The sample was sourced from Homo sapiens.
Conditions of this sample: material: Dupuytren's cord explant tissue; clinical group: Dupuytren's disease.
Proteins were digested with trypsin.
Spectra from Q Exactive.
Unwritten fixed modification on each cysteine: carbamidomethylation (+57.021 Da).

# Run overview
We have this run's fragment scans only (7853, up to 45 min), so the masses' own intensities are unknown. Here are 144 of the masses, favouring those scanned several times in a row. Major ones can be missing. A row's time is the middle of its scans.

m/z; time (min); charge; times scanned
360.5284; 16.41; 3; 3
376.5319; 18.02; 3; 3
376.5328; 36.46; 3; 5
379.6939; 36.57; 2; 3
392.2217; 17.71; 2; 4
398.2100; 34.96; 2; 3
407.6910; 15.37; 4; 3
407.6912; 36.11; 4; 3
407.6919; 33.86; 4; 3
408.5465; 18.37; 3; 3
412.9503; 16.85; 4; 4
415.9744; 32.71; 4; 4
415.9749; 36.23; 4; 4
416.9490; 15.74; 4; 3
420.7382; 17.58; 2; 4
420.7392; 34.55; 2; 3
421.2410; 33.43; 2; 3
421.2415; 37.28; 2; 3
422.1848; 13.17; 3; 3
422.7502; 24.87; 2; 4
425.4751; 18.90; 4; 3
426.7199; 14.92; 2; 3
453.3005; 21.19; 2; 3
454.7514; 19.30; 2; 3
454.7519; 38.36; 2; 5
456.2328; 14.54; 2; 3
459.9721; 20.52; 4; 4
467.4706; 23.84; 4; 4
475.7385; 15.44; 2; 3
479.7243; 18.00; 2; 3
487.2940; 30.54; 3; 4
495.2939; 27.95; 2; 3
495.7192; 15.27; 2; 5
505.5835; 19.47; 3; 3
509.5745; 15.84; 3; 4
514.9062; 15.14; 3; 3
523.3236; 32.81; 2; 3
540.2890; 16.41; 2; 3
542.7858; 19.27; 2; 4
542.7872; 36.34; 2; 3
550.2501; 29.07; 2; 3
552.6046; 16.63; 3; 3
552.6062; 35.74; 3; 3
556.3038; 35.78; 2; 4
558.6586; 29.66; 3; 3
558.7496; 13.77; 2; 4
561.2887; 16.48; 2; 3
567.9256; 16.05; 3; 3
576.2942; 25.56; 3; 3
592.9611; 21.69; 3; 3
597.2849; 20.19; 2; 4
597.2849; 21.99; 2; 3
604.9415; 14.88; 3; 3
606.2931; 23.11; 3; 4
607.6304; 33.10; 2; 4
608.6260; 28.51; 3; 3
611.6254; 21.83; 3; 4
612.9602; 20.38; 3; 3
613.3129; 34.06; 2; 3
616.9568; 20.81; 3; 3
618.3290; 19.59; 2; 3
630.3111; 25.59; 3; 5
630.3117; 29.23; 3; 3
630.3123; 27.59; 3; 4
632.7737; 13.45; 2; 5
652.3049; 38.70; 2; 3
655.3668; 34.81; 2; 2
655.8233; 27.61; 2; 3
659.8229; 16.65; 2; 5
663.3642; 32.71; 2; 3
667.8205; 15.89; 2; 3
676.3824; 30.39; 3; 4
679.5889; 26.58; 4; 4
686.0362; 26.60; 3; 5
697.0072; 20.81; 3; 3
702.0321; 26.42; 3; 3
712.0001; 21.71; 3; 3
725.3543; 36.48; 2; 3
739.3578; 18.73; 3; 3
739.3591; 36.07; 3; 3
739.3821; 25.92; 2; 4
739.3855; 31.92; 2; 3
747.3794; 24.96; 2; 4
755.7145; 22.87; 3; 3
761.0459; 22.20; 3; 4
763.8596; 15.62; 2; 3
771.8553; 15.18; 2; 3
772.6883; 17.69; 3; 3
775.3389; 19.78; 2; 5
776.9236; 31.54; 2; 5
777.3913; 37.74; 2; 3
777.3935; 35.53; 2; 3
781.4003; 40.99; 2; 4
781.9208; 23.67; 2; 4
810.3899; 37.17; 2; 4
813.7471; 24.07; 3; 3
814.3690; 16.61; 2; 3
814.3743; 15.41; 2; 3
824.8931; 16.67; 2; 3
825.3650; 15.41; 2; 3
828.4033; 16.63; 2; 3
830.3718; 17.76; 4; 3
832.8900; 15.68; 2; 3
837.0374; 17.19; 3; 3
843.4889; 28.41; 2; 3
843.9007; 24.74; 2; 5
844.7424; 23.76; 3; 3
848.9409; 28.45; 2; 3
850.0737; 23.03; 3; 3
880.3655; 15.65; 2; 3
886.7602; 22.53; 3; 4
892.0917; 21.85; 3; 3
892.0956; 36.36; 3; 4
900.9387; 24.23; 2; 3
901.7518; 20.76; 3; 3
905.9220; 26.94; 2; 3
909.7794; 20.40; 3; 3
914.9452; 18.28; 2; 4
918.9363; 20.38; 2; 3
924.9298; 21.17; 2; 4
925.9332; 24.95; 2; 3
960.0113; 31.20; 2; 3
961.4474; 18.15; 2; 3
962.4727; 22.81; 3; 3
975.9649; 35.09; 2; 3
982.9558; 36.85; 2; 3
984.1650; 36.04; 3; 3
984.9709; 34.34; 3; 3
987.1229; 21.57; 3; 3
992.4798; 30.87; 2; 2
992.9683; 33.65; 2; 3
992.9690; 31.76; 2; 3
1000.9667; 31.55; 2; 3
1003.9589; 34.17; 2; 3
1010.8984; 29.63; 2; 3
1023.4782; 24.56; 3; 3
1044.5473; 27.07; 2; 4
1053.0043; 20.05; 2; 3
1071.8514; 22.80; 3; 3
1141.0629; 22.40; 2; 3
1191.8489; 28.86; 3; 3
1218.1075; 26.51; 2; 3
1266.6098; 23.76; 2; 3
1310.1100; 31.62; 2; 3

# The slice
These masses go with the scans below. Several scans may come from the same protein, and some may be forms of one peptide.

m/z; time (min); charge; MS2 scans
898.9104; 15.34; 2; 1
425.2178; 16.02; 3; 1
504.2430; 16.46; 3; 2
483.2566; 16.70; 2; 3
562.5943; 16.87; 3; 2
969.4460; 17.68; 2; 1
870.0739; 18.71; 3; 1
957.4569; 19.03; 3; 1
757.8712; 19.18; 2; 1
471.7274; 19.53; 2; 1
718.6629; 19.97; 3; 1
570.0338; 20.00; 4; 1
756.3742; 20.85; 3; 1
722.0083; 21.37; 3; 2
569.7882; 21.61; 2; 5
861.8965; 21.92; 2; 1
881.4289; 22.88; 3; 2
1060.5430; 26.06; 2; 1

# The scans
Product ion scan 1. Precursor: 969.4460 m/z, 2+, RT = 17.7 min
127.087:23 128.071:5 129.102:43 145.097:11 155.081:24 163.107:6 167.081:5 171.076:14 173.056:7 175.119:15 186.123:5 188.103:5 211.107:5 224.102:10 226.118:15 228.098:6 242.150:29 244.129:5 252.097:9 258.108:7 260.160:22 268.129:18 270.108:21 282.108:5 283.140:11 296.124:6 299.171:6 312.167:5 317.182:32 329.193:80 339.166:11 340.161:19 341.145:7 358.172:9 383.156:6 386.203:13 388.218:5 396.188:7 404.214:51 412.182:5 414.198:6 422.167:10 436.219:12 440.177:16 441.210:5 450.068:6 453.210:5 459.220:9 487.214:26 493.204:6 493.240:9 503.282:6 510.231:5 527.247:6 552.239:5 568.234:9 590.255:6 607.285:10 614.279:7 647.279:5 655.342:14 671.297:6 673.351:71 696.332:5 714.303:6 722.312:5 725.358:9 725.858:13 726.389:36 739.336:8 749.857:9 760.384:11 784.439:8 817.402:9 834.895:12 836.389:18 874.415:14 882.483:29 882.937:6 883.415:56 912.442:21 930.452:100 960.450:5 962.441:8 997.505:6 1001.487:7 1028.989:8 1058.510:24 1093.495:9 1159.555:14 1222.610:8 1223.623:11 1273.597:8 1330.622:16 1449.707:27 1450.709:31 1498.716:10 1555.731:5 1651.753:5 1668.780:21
Assignments:
260.160: y_2 +P[+15.9949]K
317.182: y_3 +G
404.214: y_4 +S
503.282: y_5 +V
673.351: y_7 +P[+15.9949]G
760.384: y_8 +S
817.402: y_9 +G
930.452: y_10 +P[+15.9949]
1001.487: y_11 +A
1058.510: y_12 +G
1159.555: y_13 +T
1273.597: y_14 +N
1330.622: y_15 +G
1498.716: y_17 +PA
749.857: y_17(2+)
1555.731: y_18 +G
1668.780: y_19 +P[+15.9949]
834.895: y_19(2+)
883.415: y_20(2+) +P
173.056: b_2 +DG
270.108: b_3 +P
383.156: b_4 +P[+15.9949]
440.177: b_5 +G
129.102: y_1-H2O
242.150: y_2-H2O
299.171: y_3-H2O
386.203: y_4-H2O
655.342: y_7-H2O
912.442: y_10-H2O
1651.753: y_19-NH3
874.415: y_20-H2O(2+)
252.097: b_3-H2O
422.167: b_5-H2O
590.255: b_7-H2O
647.279: b_8-H2O
412.182: a_5
127.087: int GP-CO
155.081: int GP
171.076: int P[+15.9949]G
211.107: int PP[+15.9949]
226.118: int GPA
244.129: int GVS
258.108: int P[+15.9949]GS
268.129: int GPP[+15.9949]
283.140: int GPAG
339.166: int P[+15.9949]GPA
340.161: int PAGN
396.188: int P[+15.9949]GPAG
414.198: int P[+15.9949]GVSG
436.219: int PP[+15.9949]GPA
441.210: int PAGNT
493.240: int PP[+15.9949]GPAG
510.231: int P[+15.9949]GPAGN
527.247: int P[+15.9949]GSP[+15.9949]GV
Rank 1: DGPP[+15.9949]GPAGNTGAP[+15.9949]GSP[+15.9949]GVSGP[+15.9949]K, medium, 75% or another sequence or form, very low, 25%
Source protein: Collagen alpha-1(III) chain (COL3A1, P02461), if the peptide is right

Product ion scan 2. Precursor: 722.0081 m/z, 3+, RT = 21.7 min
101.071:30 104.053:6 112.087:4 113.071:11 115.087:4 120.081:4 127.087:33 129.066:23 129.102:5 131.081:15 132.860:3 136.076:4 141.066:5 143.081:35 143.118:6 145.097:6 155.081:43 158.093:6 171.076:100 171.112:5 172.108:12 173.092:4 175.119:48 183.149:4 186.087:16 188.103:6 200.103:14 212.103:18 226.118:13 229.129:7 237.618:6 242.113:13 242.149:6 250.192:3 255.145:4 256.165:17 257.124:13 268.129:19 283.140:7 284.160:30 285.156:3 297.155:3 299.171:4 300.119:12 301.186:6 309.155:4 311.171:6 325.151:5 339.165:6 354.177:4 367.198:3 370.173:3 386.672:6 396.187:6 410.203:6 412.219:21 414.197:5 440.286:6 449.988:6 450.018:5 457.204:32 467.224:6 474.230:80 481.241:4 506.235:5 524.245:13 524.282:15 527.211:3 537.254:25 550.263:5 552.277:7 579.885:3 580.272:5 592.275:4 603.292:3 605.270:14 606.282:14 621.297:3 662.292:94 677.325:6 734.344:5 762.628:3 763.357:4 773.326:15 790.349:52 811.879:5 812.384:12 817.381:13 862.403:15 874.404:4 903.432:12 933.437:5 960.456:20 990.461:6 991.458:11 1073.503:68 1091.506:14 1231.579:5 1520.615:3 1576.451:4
Assignments:
175.119: y_1 +R
474.230: y_4 +P[+15.9949]GE
237.618: y_4(2+)
605.270: y_5 +M
662.292: y_6 +G
790.349: y_7 +Q
903.432: y_8 +L
960.456: y_9 +G
1073.503: y_10 +P[+15.9949]
537.254: y_10(2+)
1231.579: y_12 +GT
129.066: b_2 +GA
200.103: b_3 +A
257.124: b_4 +G
354.177: b_5 +P
467.224: b_6 +P[+15.9949]
524.245: b_7 +G
621.297: b_8 +P
734.344: b_9 +P[+15.9949]
862.403: b_11 +GA
933.437: b_12 +A
990.461: b_13 +G
1091.506: b_14 +T
158.093: y_1-NH3
457.204: y_4-NH3
773.326: y_7-NH3
386.672: y_7-H2O(2+)
763.357: y_16-H2O(2+)
811.879: y_17-H2O(2+)
506.235: b_7-H2O
603.292: b_8-H2O
101.071: a_2
172.108: a_3
229.129: a_4
115.087: int AA-CO
127.087: int GP-CO
143.081: int AA
143.118: int GL-CO
155.081: int GP
171.076: int P[+15.9949]G
171.112: int GL
186.087: int QG
226.118: int AGP
242.113: int P[+15.9949]GA
242.149: int LQ
268.129: int GPP[+15.9949]
284.160: int P[+15.9949]GL
297.155: int AAGP
299.171: int GLQ
300.119: int P[+15.9949]GE
325.151: int GPP[+15.9949]G
339.165: int AGPP[+15.9949]
370.173: int P[+15.9949]GAAG
410.203: int PP[+15.9949]GAA
412.219: int P[+15.9949]GLQ
104.053: M immonium
112.087: R-NH3 immonium
Rank 1: GAAGPP[+15.9949]GPP[+15.9949]GAAGTP[+15.9949]GLQGMP[+15.9949]GER, medium, 70% or another sequence or form, very low, 30%
Source protein: Collagen alpha-1(III) chain (COL3A1, P02461), if the peptide is right

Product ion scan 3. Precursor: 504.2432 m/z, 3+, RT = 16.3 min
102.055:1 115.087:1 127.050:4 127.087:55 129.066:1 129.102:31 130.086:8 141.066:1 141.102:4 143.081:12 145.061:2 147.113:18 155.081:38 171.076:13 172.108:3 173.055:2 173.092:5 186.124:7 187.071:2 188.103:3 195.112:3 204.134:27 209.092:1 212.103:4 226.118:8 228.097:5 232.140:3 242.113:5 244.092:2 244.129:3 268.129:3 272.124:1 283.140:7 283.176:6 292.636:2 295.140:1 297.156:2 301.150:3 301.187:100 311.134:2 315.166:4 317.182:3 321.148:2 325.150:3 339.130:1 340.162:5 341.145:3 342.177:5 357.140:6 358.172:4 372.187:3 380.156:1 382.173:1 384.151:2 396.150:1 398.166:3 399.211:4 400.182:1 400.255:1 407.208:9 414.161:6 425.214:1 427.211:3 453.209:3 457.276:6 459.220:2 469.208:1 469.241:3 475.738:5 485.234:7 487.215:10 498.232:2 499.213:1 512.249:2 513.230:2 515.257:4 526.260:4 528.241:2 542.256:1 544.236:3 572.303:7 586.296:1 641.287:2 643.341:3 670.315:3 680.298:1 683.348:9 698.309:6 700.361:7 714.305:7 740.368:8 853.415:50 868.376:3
Assignments:
147.113: y_1 +K
204.134: y_2 +G
301.187: y_3 +P
400.255: y_4 +V
457.276: y_5 +G
572.303: y_6 +D
643.341: y_7 +A
700.361: y_8 +G
407.208: y_9(2+) +P[+15.9949]
485.234: y_16(3+)
173.055: b_2 +GD
301.150: b_3 +K
358.172: b_4 +G
487.215: b_5 +E
292.636: b_6(2+) +P
641.287: b_7 +G
321.148: b_7(2+)
698.309: b_8 +G
868.376: b_10 +P[+15.9949]G
129.102: y_1-H2O
130.086: y_1-NH3
186.124: y_2-H2O
283.176: y_3-H2O
283.140: b_3-H2O
340.162: b_4-H2O
341.145: b_4-NH3
171.076: b_4-NH3(2+)
469.208: b_5-H2O
680.298: b_8-H2O
145.061: a_2
459.220: a_5
670.315: a_8
127.087: int PG-CO
129.066: int GA
155.081: int PG
187.071: int GE
212.103: int PGG
228.097: int GGP[+15.9949]
242.113: int P[+15.9949]GA
244.092: int GAD
244.129: int DK
272.124: int DGV
297.156: int KGE-H2O
315.166: int KGE
325.150: int PGGP[+15.9949]
357.140: int P[+15.9949]GAD
382.173: int PGGP[+15.9949]G
414.161: int P[+15.9949]GADG
453.209: int PGGP[+15.9949]GA
513.230: int P[+15.9949]GADGV
102.055: E immonium
Rank 1: GDKGEPGGP[+15.9949]GADGVPGK, medium, 75% or another sequence or form, very low, 25%
Source protein: Collagen alpha-1(III) chain (COL3A1, P02461), if the peptide is right

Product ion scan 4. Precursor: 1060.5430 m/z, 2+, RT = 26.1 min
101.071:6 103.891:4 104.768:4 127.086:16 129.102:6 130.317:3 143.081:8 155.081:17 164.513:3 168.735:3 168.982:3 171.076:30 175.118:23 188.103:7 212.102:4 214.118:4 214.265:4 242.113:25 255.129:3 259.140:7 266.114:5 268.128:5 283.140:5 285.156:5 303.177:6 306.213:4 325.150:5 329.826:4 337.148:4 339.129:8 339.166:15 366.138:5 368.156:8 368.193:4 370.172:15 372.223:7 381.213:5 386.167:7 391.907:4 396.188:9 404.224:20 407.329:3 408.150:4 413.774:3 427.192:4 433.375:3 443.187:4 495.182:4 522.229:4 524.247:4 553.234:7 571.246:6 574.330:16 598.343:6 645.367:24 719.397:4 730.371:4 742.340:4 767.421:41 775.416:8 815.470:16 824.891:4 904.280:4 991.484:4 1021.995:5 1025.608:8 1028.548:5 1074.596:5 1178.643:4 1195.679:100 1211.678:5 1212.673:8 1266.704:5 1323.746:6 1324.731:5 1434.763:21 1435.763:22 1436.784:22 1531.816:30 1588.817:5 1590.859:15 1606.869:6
Assignments:
175.118: y_1 +R
303.177: y_3 +GA
404.224: y_4 +T
574.330: y_6 +GI
645.367: y_7 +A
815.470: y_9 +GI
1025.608: y_11 +PL
1195.679: y_13 +P[+15.9949]G
598.343: y_13(2+)
1266.704: y_14 +A
1323.746: y_15 +G
1436.784: y_16 +P[+15.9949]
775.416: y_17(2+) +P[+15.9949]
386.167: b_5
571.246: b_7 +QG
1178.643: y_13-NH3
1531.816: y_17-H2O
368.156: b_5-H2O
553.234: b_7-H2O
127.086: int GP-CO
143.081: int P[+15.9949]G-CO
155.081: int GP
171.076: int P[+15.9949]G
242.113: int P[+15.9949]GA
268.128: int P[+15.9949]GP
339.166: int AP[+15.9949]GP
370.172: int P[+15.9949]GAQ
381.213: int P[+15.9949]GPL
427.192: int P[+15.9949]GAQG
101.071: Q immonium
Rank 1: GSP[+15.9949]GAQGP[+15.9949]P[+15.9949]GAP[+15.9949]GPLGIAGITGAR, medium, 65% or another sequence or form, very low, 35%
Source protein: Collagen alpha-1(III) chain (COL3A1, P02461), if the peptide is right

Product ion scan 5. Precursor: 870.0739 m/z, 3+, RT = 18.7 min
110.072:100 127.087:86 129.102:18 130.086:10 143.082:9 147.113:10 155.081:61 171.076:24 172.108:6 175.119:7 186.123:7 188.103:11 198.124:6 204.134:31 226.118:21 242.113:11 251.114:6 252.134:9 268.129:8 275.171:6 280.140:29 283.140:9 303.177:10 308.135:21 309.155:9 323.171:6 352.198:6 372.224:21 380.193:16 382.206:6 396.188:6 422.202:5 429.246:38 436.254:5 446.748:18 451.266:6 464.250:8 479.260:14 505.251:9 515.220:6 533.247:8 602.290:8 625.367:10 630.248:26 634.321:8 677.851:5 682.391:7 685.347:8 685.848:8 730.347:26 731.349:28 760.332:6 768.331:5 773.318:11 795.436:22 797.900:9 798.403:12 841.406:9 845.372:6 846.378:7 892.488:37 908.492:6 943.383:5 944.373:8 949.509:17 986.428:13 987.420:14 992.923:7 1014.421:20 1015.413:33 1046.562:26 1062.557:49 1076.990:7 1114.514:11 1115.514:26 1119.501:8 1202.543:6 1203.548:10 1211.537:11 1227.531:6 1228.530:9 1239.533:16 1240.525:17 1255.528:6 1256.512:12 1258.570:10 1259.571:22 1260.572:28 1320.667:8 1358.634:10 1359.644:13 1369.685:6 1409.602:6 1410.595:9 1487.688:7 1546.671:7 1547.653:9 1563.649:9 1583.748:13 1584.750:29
Assignments:
147.113: y_1 +K
204.134: y_2 +G
275.171: y_3 +A
372.224: y_4 +P
429.246: y_5 +G
625.367: y_7 +PV
682.391: y_8 +G
795.436: y_9 +P[+15.9949]
892.488: y_10 +P
446.748: y_10(2+)
949.509: y_11 +G
1062.557: y_12 +P[+15.9949]
1369.685: y_15 +P[+15.9949]GH
685.347: y_15(2+)
797.900: y_18(2+) +PGA
515.220: b_5
773.318: b_8 +NGS
943.383: b_10 +P[+15.9949]G
1014.421: b_11 +A
1239.533: b_14 +PGA
1409.602: b_16 +P[+15.9949]G
1546.671: b_17 +H
129.102: y_1-H2O
130.086: y_1-NH3
186.123: y_2-H2O
986.428: a_11
1211.537: a_14
226.118: int GAP
242.113: int P[+15.9949]GA
268.129: int P[+15.9949]GP
283.140: int GAPG
308.135: int P[+15.9949]GH
396.188: int P[+15.9949]GAPG
464.250: int PP[+15.9949]GPV
479.260: int PVGPAG
533.247: int PGAP[+15.9949]GH
110.072: H immonium
685.848: y_15(2+)+i
798.403: y_18(2+)+i
1410.595: b_16+i
Rank 1: GDRGENGSP[+15.9949]GAPGAP[+15.9949]GHP[+15.9949]GPP[+15.9949]GPVGPAGK, medium, 75% or another sequence or form, very low, 25%
Source protein: Collagen alpha-1(III) chain (COL3A1, P02461), if the peptide is right

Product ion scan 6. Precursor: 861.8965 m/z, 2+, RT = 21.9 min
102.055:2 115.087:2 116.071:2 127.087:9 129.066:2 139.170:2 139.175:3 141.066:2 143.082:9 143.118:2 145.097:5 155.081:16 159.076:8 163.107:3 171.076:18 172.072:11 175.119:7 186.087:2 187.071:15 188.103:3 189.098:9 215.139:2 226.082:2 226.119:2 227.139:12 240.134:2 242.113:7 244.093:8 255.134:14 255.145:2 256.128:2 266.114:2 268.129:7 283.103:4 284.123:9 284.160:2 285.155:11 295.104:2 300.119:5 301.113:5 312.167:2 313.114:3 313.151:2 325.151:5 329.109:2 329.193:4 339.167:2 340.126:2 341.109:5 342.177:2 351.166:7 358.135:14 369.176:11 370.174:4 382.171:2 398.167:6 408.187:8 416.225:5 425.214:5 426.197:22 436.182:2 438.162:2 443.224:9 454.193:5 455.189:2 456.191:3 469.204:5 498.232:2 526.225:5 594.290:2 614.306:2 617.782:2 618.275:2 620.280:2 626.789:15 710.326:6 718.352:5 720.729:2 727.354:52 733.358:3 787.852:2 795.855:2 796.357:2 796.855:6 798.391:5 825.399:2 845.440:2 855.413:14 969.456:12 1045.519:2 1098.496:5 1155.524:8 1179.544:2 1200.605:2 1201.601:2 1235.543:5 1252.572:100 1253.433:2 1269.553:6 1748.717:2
Assignments:
175.119: y_1 +R
329.193: y_3 +GP
727.354: y_7
798.391: y_8 +A
855.413: y_9 +G
969.456: y_10 +N
1098.496: y_11 +E
1155.524: y_12 +G
1252.572: y_13 +P
626.789: y_13(2+)
187.071: b_2 +GE
301.113: b_3 +N
358.135: b_4 +G
255.145: y_2-NH3
312.167: y_3-NH3
710.326: y_7-NH3
1235.543: y_13-NH3
617.782: y_13-H2O(2+)
618.275: y_13-NH3(2+)
283.103: b_3-H2O
340.126: b_4-H2O
341.109: b_4-NH3
454.193: b_5-NH3
159.076: a_2
127.087: int PG-CO
129.066: int GA
155.081: int PG
172.072: int NG
226.082: int EN-H2O
226.119: int GAP
244.093: int EN
266.114: int PGE-H2O
284.123: int PGE
285.155: int NGL
398.167: int PGEN
455.189: int PGENG
456.191: int PGPM[+15.9949]G
526.225: int PGENGA
102.055: E immonium
Rank 1: GENGLPGENGAPGPM[+15.9949]GPR, medium, 70% or GENGLPGENGAP[+15.9949]GPMGPR, very low, 30%
Too few site-determining ions to place the modification firmly.
Source protein: Collagen alpha-1(III) chain (COL3A1, P02461)

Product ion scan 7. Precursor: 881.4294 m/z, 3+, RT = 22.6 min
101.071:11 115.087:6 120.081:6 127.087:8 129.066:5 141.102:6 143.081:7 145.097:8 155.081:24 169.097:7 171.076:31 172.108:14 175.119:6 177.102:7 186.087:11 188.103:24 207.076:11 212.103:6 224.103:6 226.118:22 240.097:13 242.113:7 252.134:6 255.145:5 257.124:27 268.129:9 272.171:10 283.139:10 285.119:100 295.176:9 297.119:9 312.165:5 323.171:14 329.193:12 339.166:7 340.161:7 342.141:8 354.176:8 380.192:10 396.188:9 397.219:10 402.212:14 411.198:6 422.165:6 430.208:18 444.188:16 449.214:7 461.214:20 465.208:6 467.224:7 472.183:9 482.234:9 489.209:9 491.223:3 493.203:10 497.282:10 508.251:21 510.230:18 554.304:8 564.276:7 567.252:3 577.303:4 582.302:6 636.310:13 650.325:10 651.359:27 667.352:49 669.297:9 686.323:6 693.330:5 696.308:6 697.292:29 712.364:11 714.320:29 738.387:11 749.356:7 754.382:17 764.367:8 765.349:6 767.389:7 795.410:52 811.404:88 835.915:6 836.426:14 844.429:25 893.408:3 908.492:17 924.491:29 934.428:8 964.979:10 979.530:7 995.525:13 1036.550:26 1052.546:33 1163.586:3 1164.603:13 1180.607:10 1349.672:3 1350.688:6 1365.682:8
Assignments:
175.119: y_1 +R
272.171: y_2 +P
329.193: y_3 +G
497.282: y_5 +PA
554.304: y_6 +G
667.352: y_7 +P[+15.9949]
754.382: y_8 +S
811.404: y_9 +G
924.491: y_10 +I
995.525: y_11 +A
1052.546: y_12 +G
1180.607: y_13 +Q
1365.682: y_15 +GQ
767.389: y_17(2+) +PA
844.429: y_19(2+) +PG
964.979: y_22(2+) +PGS
489.209: b_5
714.320: b_8 +PGA
255.145: y_2-NH3
312.165: y_3-NH3
650.325: y_7-NH3
1163.586: y_13-NH3
835.915: y_19-NH3(2+)
472.183: b_5-NH3
696.308: b_8-H2O
697.292: b_8-NH3
177.102: a_2
461.214: a_5
686.323: a_8
224.103: int PGS-H2O
226.118: int PGA
242.113: int PGS
252.134: int PGP
257.124: int AGQ
268.129: int P[+15.9949]GP
283.139: int GAPG
285.119: int P[+15.9949]GN
323.171: int PGAP
339.166: int PGSP
340.161: int NPGA
354.176: int PAGQ
380.192: int PGAPG
396.188: int PGSPG
467.224: int PGAPGS
482.234: int PAGQQ
508.251: int PGPAGQ
510.230: int P[+15.9949]GNPGA
101.071: Q immonium
120.081: F immonium
Rank 1: GFP[+15.9949]GNPGAPGSPGPAGQQGAIGSP[+15.9949]GPAGPR, medium, 75% or another sequence or form, very low, 25%
Source protein: Collagen alpha-1(III) chain (COL3A1, P02461), if the peptide is right

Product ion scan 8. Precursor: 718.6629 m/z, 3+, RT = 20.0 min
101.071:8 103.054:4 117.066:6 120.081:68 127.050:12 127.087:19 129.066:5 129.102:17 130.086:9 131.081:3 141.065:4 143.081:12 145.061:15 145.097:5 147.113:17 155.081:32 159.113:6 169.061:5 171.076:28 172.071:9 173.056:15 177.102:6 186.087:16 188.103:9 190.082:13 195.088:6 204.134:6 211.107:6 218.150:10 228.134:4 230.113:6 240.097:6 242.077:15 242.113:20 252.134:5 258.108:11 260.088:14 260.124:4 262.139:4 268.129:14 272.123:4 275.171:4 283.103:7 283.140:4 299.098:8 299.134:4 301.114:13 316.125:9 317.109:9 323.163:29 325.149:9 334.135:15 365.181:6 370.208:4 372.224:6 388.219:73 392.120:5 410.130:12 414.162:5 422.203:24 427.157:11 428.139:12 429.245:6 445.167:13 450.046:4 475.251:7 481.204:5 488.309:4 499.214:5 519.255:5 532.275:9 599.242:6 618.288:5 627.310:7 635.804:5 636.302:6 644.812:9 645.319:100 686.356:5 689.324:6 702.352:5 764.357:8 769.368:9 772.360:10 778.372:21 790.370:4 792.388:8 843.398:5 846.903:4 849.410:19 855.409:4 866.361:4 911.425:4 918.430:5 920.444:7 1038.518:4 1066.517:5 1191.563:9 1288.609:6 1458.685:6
Assignments:
147.113: y_1 +K
218.150: y_2 +A
275.171: y_3 +G
388.219: y_4 +P[+15.9949]
475.251: y_5 +S
532.275: y_6 +G
645.319: y_7 +P[+15.9949]
323.163: y_7(2+)
792.388: y_8 +F
849.410: y_9 +G
920.444: y_10 +A
1191.563: y_13 +P[+15.9949]GT
1288.609: y_14 +P
644.812: y_14(2+)
1458.685: y_16 +P[+15.9949]G
778.372: y_17(2+) +P
855.409: y_19(2+) +PG
145.061: b_2 +GS
260.088: b_3 +D
317.109: b_4 +G
445.167: b_5 +Q
599.242: b_7 +PG
866.361: b_10 +PP[+15.9949]G
129.102: y_1-H2O
130.086: y_1-NH3
370.208: y_4-H2O
627.310: y_7-H2O
635.804: y_14-H2O(2+)
636.302: y_14-NH3(2+)
769.368: y_17-H2O(2+)
846.903: y_19-NH3(2+)
127.050: b_2-H2O
242.077: b_3-H2O
299.098: b_4-H2O
427.157: b_5-H2O
428.139: b_5-NH3
117.066: a_2
127.087: int PG-CO
129.066: int AG
143.081: int P[+15.9949]G-CO
155.081: int PG
171.076: int P[+15.9949]G
173.056: int DG
186.087: int GQ
211.107: int PP[+15.9949]
230.113: int GTA
240.097: int P[+15.9949]GS-H2O
242.113: int P[+15.9949]GA
252.134: int PGP
258.108: int P[+15.9949]GS
268.129: int GPP[+15.9949]
272.123: int P[+15.9949]GT
283.140: int GQP
301.114: int DGQ
325.149: int GPP[+15.9949]G
365.181: int PGPP[+15.9949]
422.203: int PGPP[+15.9949]G
499.214: int P[+15.9949]GSP[+15.9949]GA
519.255: int PGPP[+15.9949]GP
101.071: Q immonium
120.081: F immonium
Rank 1: GSDGQPGPP[+15.9949]GPP[+15.9949]GTAGFP[+15.9949]GSP[+15.9949]GAK, medium, 70% or another sequence or form, very low, 30%
Source protein: Collagen alpha-1(III) chain (COL3A1, P02461), if the peptide is right

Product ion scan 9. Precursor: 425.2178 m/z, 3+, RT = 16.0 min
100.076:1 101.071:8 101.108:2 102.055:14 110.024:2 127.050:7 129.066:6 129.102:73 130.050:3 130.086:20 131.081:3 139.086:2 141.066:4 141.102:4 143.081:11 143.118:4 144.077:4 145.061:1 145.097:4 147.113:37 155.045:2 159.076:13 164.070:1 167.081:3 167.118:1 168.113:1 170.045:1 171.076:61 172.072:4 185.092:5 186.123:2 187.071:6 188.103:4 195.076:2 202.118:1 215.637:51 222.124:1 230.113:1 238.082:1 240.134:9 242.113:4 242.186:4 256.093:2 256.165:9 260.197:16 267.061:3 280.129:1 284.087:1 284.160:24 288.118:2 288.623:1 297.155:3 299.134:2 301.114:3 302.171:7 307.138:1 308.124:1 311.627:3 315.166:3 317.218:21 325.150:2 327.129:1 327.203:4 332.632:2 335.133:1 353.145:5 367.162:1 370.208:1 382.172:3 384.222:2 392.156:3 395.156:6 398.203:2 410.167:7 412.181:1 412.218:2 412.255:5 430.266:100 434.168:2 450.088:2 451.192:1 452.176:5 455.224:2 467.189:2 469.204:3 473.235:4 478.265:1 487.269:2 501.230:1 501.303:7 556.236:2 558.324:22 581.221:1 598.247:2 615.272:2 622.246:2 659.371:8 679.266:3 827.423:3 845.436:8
Assignments:
147.113: y_1 +K
260.197: y_2 +L
317.218: y_3 +G
430.266: y_4 +P[+15.9949]
215.637: y_4(2+)
501.303: y_5 +A
558.324: y_6 +G
659.371: y_7 +T
845.436: y_9 +GE
487.269: y_10(2+) +K
172.072: b_2 +NG
301.114: b_3 +E
615.272: b_6 +KGE
129.102: y_1-H2O
130.086: y_1-NH3
242.186: y_2-H2O
412.255: y_4-H2O
827.423: y_9-H2O
478.265: y_10-H2O(2+)
155.045: b_2-NH3
284.087: b_3-NH3
412.181: b_4-NH3
469.204: b_5-NH3
598.247: b_6-NH3
299.134: b_6-H2O(2+)
144.077: a_2
101.071: int GA-CO
129.066: int GA
131.081: int TG-CO
141.066: int TG-H2O
143.081: int P[+15.9949]G-CO
159.076: int TG
171.076: int P[+15.9949]G
185.092: int AP[+15.9949]
186.123: int KG
187.071: int GE
230.113: int TGA
242.113: int GAP[+15.9949]
284.160: int P[+15.9949]GL
288.118: int GET
297.155: int GEK-H2O
315.166: int GEK
101.108: K immonium
102.055: E immonium
Rank 1: NGEKGETGAP[+15.9949]GLK, fairly high, 90%
Source protein: Collagen alpha-1(III) chain (COL3A1, P02461)

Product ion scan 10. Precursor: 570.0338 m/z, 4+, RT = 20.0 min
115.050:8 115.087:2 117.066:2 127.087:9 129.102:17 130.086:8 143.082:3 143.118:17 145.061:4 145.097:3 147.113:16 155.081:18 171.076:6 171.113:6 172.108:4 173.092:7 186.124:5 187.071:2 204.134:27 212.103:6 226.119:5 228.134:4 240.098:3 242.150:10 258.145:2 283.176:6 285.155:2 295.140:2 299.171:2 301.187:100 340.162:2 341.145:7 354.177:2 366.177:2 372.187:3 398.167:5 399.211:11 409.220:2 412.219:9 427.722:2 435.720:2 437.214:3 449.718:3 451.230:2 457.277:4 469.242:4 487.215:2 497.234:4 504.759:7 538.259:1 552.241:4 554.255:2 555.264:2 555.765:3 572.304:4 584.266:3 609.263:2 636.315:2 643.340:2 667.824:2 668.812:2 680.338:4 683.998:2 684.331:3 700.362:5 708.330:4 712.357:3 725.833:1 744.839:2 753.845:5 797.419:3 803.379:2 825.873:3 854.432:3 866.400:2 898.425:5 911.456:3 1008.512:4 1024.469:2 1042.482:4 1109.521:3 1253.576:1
Assignments: none made
Rank 1: no confident match

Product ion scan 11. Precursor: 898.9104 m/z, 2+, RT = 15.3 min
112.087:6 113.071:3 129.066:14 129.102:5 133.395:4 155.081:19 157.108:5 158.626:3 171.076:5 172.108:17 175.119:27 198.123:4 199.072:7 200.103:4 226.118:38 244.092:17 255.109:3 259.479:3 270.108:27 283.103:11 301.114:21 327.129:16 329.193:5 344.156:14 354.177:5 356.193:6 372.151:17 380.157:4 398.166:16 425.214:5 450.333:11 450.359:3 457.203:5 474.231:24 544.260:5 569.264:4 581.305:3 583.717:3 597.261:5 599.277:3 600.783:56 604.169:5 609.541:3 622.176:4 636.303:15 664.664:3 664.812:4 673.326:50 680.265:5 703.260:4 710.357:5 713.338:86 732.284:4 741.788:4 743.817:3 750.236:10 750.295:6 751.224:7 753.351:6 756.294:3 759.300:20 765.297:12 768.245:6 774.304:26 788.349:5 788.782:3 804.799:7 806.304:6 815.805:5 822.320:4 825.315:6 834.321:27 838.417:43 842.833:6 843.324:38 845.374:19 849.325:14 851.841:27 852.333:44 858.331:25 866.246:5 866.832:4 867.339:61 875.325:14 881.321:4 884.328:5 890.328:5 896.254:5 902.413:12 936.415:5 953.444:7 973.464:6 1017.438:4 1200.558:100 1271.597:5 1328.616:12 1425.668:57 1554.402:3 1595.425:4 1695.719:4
Assignments:
175.119: y_1 +R
474.231: y_4 +P[+15.9949]GE
673.326: y_7 +AGA
788.349: y_8 +D
845.374: y_9 +G
973.464: y_10 +K
544.260: y_12(2+) +GG
1200.558: y_13 +P[+15.9949]
600.783: y_13(2+)
1271.597: y_14 +A
636.303: y_14(2+)
1328.616: y_15 +G
664.812: y_15(2+)
1425.668: y_16 +P
713.338: y_16(2+)
244.092: b_3 +GDA
301.114: b_4 +G
372.151: b_5 +A
597.261: b_8 +PGA
157.108: y_1-H2O
344.156: y_3-NH3
457.203: y_4-NH3
283.103: b_4-H2O
569.264: a_8
129.066: int AG
155.081: int PG
171.076: int P[+15.9949]G
200.103: int AGA
226.118: int GAP
356.193: int P[+15.9949]GGK
112.087: R-NH3 immonium
Rank 1: GDAGAPGAP[+15.9949]GGKGDAGAP[+15.9949]GER, medium, 75% or another sequence or form, very low, 25%
Source protein: Collagen alpha-1(III) chain (COL3A1, P02461), if the peptide is right

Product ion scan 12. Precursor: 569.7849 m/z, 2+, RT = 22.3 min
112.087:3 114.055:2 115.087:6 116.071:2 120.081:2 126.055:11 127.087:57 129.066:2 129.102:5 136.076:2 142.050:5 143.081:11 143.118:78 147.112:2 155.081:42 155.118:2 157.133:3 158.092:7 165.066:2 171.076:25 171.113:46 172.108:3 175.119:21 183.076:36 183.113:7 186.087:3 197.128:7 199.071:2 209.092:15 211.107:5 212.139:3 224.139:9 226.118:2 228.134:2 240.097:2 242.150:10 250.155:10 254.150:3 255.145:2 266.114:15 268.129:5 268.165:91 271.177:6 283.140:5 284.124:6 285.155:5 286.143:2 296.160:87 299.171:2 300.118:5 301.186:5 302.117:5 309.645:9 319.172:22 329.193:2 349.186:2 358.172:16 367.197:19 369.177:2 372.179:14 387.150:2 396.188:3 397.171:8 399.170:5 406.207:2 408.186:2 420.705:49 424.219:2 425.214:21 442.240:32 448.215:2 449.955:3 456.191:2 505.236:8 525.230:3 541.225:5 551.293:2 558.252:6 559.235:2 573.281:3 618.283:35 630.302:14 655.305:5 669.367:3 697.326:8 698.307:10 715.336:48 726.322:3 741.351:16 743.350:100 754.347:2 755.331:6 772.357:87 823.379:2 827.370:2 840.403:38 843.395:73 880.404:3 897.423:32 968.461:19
Assignments:
175.119: y_1 +R
329.193: y_3 +GP
442.240: y_4 +P[+15.9949]
573.281: y_5 +M
630.302: y_6 +G
743.350: y_7 +P[+15.9949]
372.179: y_7(2+)
840.403: y_8 +P
420.705: y_8(2+)
897.423: y_9 +G
968.461: y_10 +A
171.113: b_2 +GL
242.150: b_3 +A
299.171: b_4 +G
158.092: y_1-NH3
255.145: y_2-NH3
425.214: y_4-NH3
726.322: y_7-NH3
823.379: y_8-NH3
880.404: y_9-NH3
224.139: b_3-H2O
143.118: a_2
271.177: a_4
226.118: int AGP
268.129: int GPP[+15.9949]
302.117: int P[+15.9949]GM
399.170: int PP[+15.9949]GM
112.087: R-NH3 immonium
Rank 1: GLAGPP[+15.9949]GMP[+15.9949]GPR, low, 40% or another sequence or form, low, 60%
Source protein: Collagen alpha-1(III) chain (COL3A1, P02461), if the peptide is right

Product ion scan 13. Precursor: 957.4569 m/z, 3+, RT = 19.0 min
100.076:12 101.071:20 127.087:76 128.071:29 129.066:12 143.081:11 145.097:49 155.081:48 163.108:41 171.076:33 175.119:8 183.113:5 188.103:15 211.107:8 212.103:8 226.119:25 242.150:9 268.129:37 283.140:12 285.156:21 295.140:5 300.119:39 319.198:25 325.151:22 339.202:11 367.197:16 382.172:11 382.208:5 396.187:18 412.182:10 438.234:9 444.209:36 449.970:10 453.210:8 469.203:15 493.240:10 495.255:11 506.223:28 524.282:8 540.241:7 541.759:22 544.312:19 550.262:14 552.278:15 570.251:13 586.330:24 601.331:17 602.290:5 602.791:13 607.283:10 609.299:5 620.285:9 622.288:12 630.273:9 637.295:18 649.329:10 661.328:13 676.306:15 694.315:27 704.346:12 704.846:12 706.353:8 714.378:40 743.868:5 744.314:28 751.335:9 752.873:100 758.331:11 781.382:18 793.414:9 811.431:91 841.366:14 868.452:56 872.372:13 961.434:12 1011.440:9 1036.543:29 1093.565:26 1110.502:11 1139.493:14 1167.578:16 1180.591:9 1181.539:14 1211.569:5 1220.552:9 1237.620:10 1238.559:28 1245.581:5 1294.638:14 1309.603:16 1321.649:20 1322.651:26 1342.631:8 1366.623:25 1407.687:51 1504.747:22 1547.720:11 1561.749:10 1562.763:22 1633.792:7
Assignments: none made
Rank 1: not identified

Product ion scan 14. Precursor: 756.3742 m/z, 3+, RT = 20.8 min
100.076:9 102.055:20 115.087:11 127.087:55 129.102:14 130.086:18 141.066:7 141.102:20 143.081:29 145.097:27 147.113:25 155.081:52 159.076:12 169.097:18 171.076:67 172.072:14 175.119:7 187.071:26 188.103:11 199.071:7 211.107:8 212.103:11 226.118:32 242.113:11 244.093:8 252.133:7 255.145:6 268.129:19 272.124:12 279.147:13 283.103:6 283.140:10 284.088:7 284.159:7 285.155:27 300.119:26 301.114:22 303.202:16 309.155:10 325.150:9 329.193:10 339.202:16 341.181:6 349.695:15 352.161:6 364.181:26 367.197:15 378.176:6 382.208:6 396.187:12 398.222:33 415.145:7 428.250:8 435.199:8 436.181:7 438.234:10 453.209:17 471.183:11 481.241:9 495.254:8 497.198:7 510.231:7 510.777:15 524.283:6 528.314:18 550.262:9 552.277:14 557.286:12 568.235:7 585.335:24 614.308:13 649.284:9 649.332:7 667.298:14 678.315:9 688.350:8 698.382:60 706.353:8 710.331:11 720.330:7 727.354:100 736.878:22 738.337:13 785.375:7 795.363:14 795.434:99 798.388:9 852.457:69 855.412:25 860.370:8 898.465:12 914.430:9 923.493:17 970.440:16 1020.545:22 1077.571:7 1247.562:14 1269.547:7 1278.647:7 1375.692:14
Assignments:
147.113: y_1 +K
303.202: y_3 +GV
528.314: y_5 +PQ
585.335: y_6 +G
698.382: y_7 +P[+15.9949]
349.695: y_7(2+)
795.434: y_8 +P
398.222: y_8(2+)
852.457: y_9 +G
923.493: y_10 +A
1020.545: y_11 +P
510.777: y_11(2+)
1077.571: y_12 +G
1278.647: y_15 +GGS
1375.692: y_16 +P
688.350: y_16(2+)
736.878: y_17(2+) +P
187.071: b_2 +GE
244.093: b_3 +G
301.114: b_4 +G
568.235: b_7 +PP[+15.9949]G
667.298: b_8 +V
738.337: b_9 +A
795.363: b_10 +G
1247.562: b_16
129.102: y_1-H2O
130.086: y_1-NH3
341.181: y_7-NH3(2+)
283.103: b_4-H2O
720.330: b_9-H2O
159.076: a_2
212.103: int GGP
226.118: int AGP
242.113: int SGP
252.133: int GPP
268.129: int GPP[+15.9949]
283.140: int GPQ
285.155: int QGV
309.155: int GPPG
325.150: int GGPP[+15.9949]
367.197: int PP[+15.9949]GV
382.208: int PQGV
396.187: int P[+15.9949]GPQ
438.234: int PP[+15.9949]GVA
453.209: int P[+15.9949]GPQG
495.254: int PP[+15.9949]GVAG
550.262: int PP[+15.9949]GPQG
552.277: int P[+15.9949]GPQGV
102.055: E immonium
Rank 1: GEGGPP[+15.9949]GVAGPPGGSGPAGPP[+15.9949]GPQGVK, medium, 70% or another sequence or form, very low, 30%
Source protein: Collagen alpha-1(III) chain (COL3A1, P02461), if the peptide is right

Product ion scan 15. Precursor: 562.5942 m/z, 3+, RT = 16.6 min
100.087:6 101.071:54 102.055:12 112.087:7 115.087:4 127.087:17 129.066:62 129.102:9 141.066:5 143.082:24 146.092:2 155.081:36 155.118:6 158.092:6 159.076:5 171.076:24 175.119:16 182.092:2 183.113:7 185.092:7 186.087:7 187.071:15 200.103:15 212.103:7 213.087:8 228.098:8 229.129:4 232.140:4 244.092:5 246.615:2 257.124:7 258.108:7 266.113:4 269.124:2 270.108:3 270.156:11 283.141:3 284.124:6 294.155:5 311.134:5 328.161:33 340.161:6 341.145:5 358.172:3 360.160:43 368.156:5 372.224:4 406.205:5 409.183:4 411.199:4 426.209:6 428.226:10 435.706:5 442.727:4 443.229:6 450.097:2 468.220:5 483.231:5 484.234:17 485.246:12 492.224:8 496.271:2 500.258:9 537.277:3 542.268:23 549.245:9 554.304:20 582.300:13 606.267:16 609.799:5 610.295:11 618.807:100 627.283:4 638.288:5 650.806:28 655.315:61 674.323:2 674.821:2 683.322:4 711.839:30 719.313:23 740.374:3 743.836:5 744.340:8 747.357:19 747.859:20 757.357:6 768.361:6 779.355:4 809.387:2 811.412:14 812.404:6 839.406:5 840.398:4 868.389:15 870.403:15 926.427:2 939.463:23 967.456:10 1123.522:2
Assignments:
175.119: y_1 +R
492.224: y_4 +P[+15.9949]GM[+15.9949]
246.615: y_4(2+)
549.245: y_5 +G
606.267: y_6 +G
719.313: y_7 +P[+15.9949]
360.160: y_7(2+)
650.806: y_13(2+)
743.836: y_15(2+) +GE
779.355: y_16(2+) +A
129.066: b_2 +GA
200.103: b_3 +A
257.124: b_4 +G
868.389: b_10
967.456: b_11 +V
484.234: b_11(2+)
158.092: y_1-NH3
428.226: y_4-CH4SO
485.246: y_5-CH4SO
542.268: y_6-CH4SO
655.315: y_7-CH4SO
328.161: y_7-CH4SO(2+)
926.427: y_10-CH4SO
618.807: y_13-CH4SO(2+)
711.839: y_15-CH4SO(2+)
747.357: y_16-CH4SO(2+)
182.092: b_3-H2O
368.156: b_5-H2O
340.161: b_8-NH3(2+)
101.071: a_2
229.129: a_4
840.398: a_10
939.463: a_11
228.098: int P[+15.9949]GG
258.108: int AGE
266.113: int GEP-H2O
284.124: int GEP
341.145: int GEPG
426.209: int PGRD
483.231: int PGRDG
582.300: int PGRDGV
102.055: E immonium
112.087: R-NH3 immonium
744.340: y_15(2+)+i
747.859: y_16-CH4SO(2+)+i
Rank 1: GAAGEPGRDGVP[+15.9949]GGP[+15.9949]GM[+15.9949]R, medium, 75% or another sequence or form, very low, 25%
Source protein: Collagen alpha-1(III) chain (COL3A1, P02461), if the peptide is right

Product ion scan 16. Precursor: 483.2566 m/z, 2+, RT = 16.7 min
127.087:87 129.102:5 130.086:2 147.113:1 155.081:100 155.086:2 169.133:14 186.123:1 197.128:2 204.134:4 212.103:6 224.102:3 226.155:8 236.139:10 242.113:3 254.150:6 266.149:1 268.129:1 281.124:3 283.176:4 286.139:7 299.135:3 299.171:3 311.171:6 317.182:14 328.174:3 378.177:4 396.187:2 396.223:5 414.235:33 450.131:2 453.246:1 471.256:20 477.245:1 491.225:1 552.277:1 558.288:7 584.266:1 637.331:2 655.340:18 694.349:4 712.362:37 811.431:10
Assignments:
147.113: y_1 +K
204.134: y_2 +G
317.182: y_3 +P[+15.9949]
414.235: y_4 +P
471.256: y_5 +G
558.288: y_6 +S
655.340: y_7 +P
328.174: y_7(2+)
712.362: y_8 +G
811.431: y_9 +V
155.081: b_2 +GP
254.150: b_3 +V
311.171: b_4 +G
552.277: b_7 +PSG
129.102: y_1-H2O
130.086: y_1-NH3
186.123: y_2-H2O
299.171: y_3-H2O
396.223: y_4-H2O
637.331: y_7-H2O
694.349: y_8-H2O
236.139: b_3-H2O
477.245: b_6-H2O
127.087: a_2
226.155: a_3
283.176: a_4
169.133: int PV-CO
197.128: int PV
224.102: int GPS-H2O
242.113: int GPS
268.129: int GPP[+15.9949]
299.135: int GPSG
Rank 1: GPVGPSGPP[+15.9949]GK, medium, 75% or another sequence or form, very low, 25%
Source protein: Collagen alpha-1(III) chain (COL3A1, P02461), if the peptide is right

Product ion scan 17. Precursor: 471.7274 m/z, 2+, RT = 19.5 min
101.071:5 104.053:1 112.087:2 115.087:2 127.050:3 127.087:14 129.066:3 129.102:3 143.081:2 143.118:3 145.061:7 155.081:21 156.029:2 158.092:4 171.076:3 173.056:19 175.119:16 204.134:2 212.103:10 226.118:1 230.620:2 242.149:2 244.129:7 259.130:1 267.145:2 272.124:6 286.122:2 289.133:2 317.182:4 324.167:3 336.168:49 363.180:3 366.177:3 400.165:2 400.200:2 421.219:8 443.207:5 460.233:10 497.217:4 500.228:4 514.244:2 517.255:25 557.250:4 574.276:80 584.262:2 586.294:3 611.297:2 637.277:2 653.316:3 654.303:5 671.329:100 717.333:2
Assignments:
175.119: y_1 +R
363.180: y_3 +GM
460.233: y_4 +P
517.255: y_5 +G
259.130: y_5(2+)
574.276: y_6 +G
671.329: y_7 +P
336.168: y_7(2+)
173.056: b_2 +DG
272.124: b_3 +V
158.092: y_1-NH3
289.133: y_2-NH3
443.207: y_4-NH3
500.228: y_5-NH3
557.250: y_6-NH3
654.303: y_7-NH3
145.061: a_2
244.129: a_3
127.087: int PG-CO
155.081: int PG
212.103: int PGG
286.122: int PGM
366.177: int PGGPG
497.217: int PGGPGM
104.053: M immonium
112.087: R-NH3 immonium
Rank 1: DGVPGGPGMR, high, 99%
Source protein: Collagen alpha-1(III) chain (COL3A1, P02461)

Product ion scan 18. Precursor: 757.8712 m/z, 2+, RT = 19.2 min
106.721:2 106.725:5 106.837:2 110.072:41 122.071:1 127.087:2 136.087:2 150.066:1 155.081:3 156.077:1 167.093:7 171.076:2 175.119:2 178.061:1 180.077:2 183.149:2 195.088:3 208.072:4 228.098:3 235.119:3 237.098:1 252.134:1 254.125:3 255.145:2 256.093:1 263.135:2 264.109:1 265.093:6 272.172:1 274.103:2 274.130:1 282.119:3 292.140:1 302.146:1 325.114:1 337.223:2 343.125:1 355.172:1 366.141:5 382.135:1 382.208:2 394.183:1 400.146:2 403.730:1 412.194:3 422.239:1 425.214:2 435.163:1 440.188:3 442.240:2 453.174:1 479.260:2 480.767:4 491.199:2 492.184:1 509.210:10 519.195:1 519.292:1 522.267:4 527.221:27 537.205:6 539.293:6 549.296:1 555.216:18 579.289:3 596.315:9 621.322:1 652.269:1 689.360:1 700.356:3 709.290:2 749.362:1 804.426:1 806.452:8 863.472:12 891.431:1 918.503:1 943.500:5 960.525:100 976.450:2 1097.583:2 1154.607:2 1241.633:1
Assignments:
175.119: y_1 +R
272.172: y_2 +P
442.240: y_4 +P[+15.9949]G
539.293: y_5 +P
596.315: y_6 +G
806.452: y_8 +PI
403.730: y_8(2+)
863.472: y_9 +G
960.525: y_10 +P
480.767: y_10(2+)
1097.583: y_11 +H
549.296: y_11(2+)
1154.607: y_12 +G
1241.633: y_13 +S
621.322: y_13(2+)
700.356: y_15(2+) +GT
274.103: b_3 +DGT
555.216: b_6 +SGH
652.269: b_7 +P
709.290: b_8 +G
976.450: b_11 +PIG
255.145: y_2-NH3
425.214: y_4-NH3
522.267: y_5-NH3
579.289: y_6-NH3
943.500: y_10-NH3
256.093: b_3-H2O
343.125: b_4-H2O
400.146: b_5-H2O
537.205: b_6-H2O
527.221: a_6
749.362: prec-NH3(2+)
127.087: int PG-CO
155.081: int PG
167.093: int GH-CO
171.076: int P[+15.9949]G
195.088: int GH
235.119: int HP
252.134: int PGP
264.109: int SGH-H2O
282.119: int SGH
292.140: int GHP
422.239: int PGPIG
519.292: int PGPIGP
110.072: H immonium
Rank 1: DGTSGHPGPIGPP[+15.9949]GPR, medium, 75% or another sequence or form, very low, 25%
Source protein: Collagen alpha-1(III) chain (COL3A1, P02461), if the peptide is right

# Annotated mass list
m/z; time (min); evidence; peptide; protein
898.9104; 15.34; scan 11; GDAGAPGAP[+15.9949]GGKGDAGAP[+15.9949]GER (uncertain); COL3A1, if the peptide is right
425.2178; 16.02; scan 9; NGEKGETGAP[+15.9949]GLK; COL3A1
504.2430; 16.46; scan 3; GDKGEPGGP[+15.9949]GADGVPGK (uncertain); COL3A1, if the peptide is right
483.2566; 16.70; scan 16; GPVGPSGPP[+15.9949]GK (uncertain); COL3A1, if the peptide is right
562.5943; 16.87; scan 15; GAAGEPGRDGVP[+15.9949]GGP[+15.9949]GM[+15.9949]R (uncertain); COL3A1, if the peptide is right
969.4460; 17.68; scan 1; DGPP[+15.9949]GPAGNTGAP[+15.9949]GSP[+15.9949]GVSGP[+15.9949]K (uncertain); COL3A1, if the peptide is right
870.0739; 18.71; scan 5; GDRGENGSP[+15.9949]GAPGAP[+15.9949]GHP[+15.9949]GPP[+15.9949]GPVGPAGK (uncertain); COL3A1, if the peptide is right
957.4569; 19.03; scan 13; not assigned; -
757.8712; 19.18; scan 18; DGTSGHPGPIGPP[+15.9949]GPR (uncertain); COL3A1, if the peptide is right
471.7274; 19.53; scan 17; DGVPGGPGMR; COL3A1
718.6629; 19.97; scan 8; GSDGQPGPP[+15.9949]GPP[+15.9949]GTAGFP[+15.9949]GSP[+15.9949]GAK (uncertain); COL3A1, if the peptide is right
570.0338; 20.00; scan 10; not assigned; -
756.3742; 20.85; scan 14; GEGGPP[+15.9949]GVAGPPGGSGPAGPP[+15.9949]GPQGVK (uncertain); COL3A1, if the peptide is right
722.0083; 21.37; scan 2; GAAGPP[+15.9949]GPP[+15.9949]GAAGTP[+15.9949]GLQGMP[+15.9949]GER (uncertain); COL3A1, if the peptide is right
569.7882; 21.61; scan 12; GLAGPP[+15.9949]GMP[+15.9949]GPR (only a guess); COL3A1, if the peptide is right
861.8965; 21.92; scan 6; GENGLPGENGAPGPM[+15.9949]GPR (site uncertain); COL3A1
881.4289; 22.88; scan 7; GFP[+15.9949]GNPGAPGSPGPAGQQGAIGSP[+15.9949]GPAGPR (uncertain); COL3A1, if the peptide is right
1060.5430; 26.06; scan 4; GSP[+15.9949]GAQGP[+15.9949]P[+15.9949]GAP[+15.9949]GPLGIAGITGAR (uncertain); COL3A1, if the peptide is right

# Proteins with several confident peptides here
- Scans 6, 9 and 17: 3 peptides of Collagen alpha-1(III) chain (COL3A1, P02461). These scans cover residues 272-302 and 527-536 of its 1466 residues. Scans 1, 2, 3, 4, 5, 7, 8, 11, 12, 14, 15, 16 and 18 may belong here too.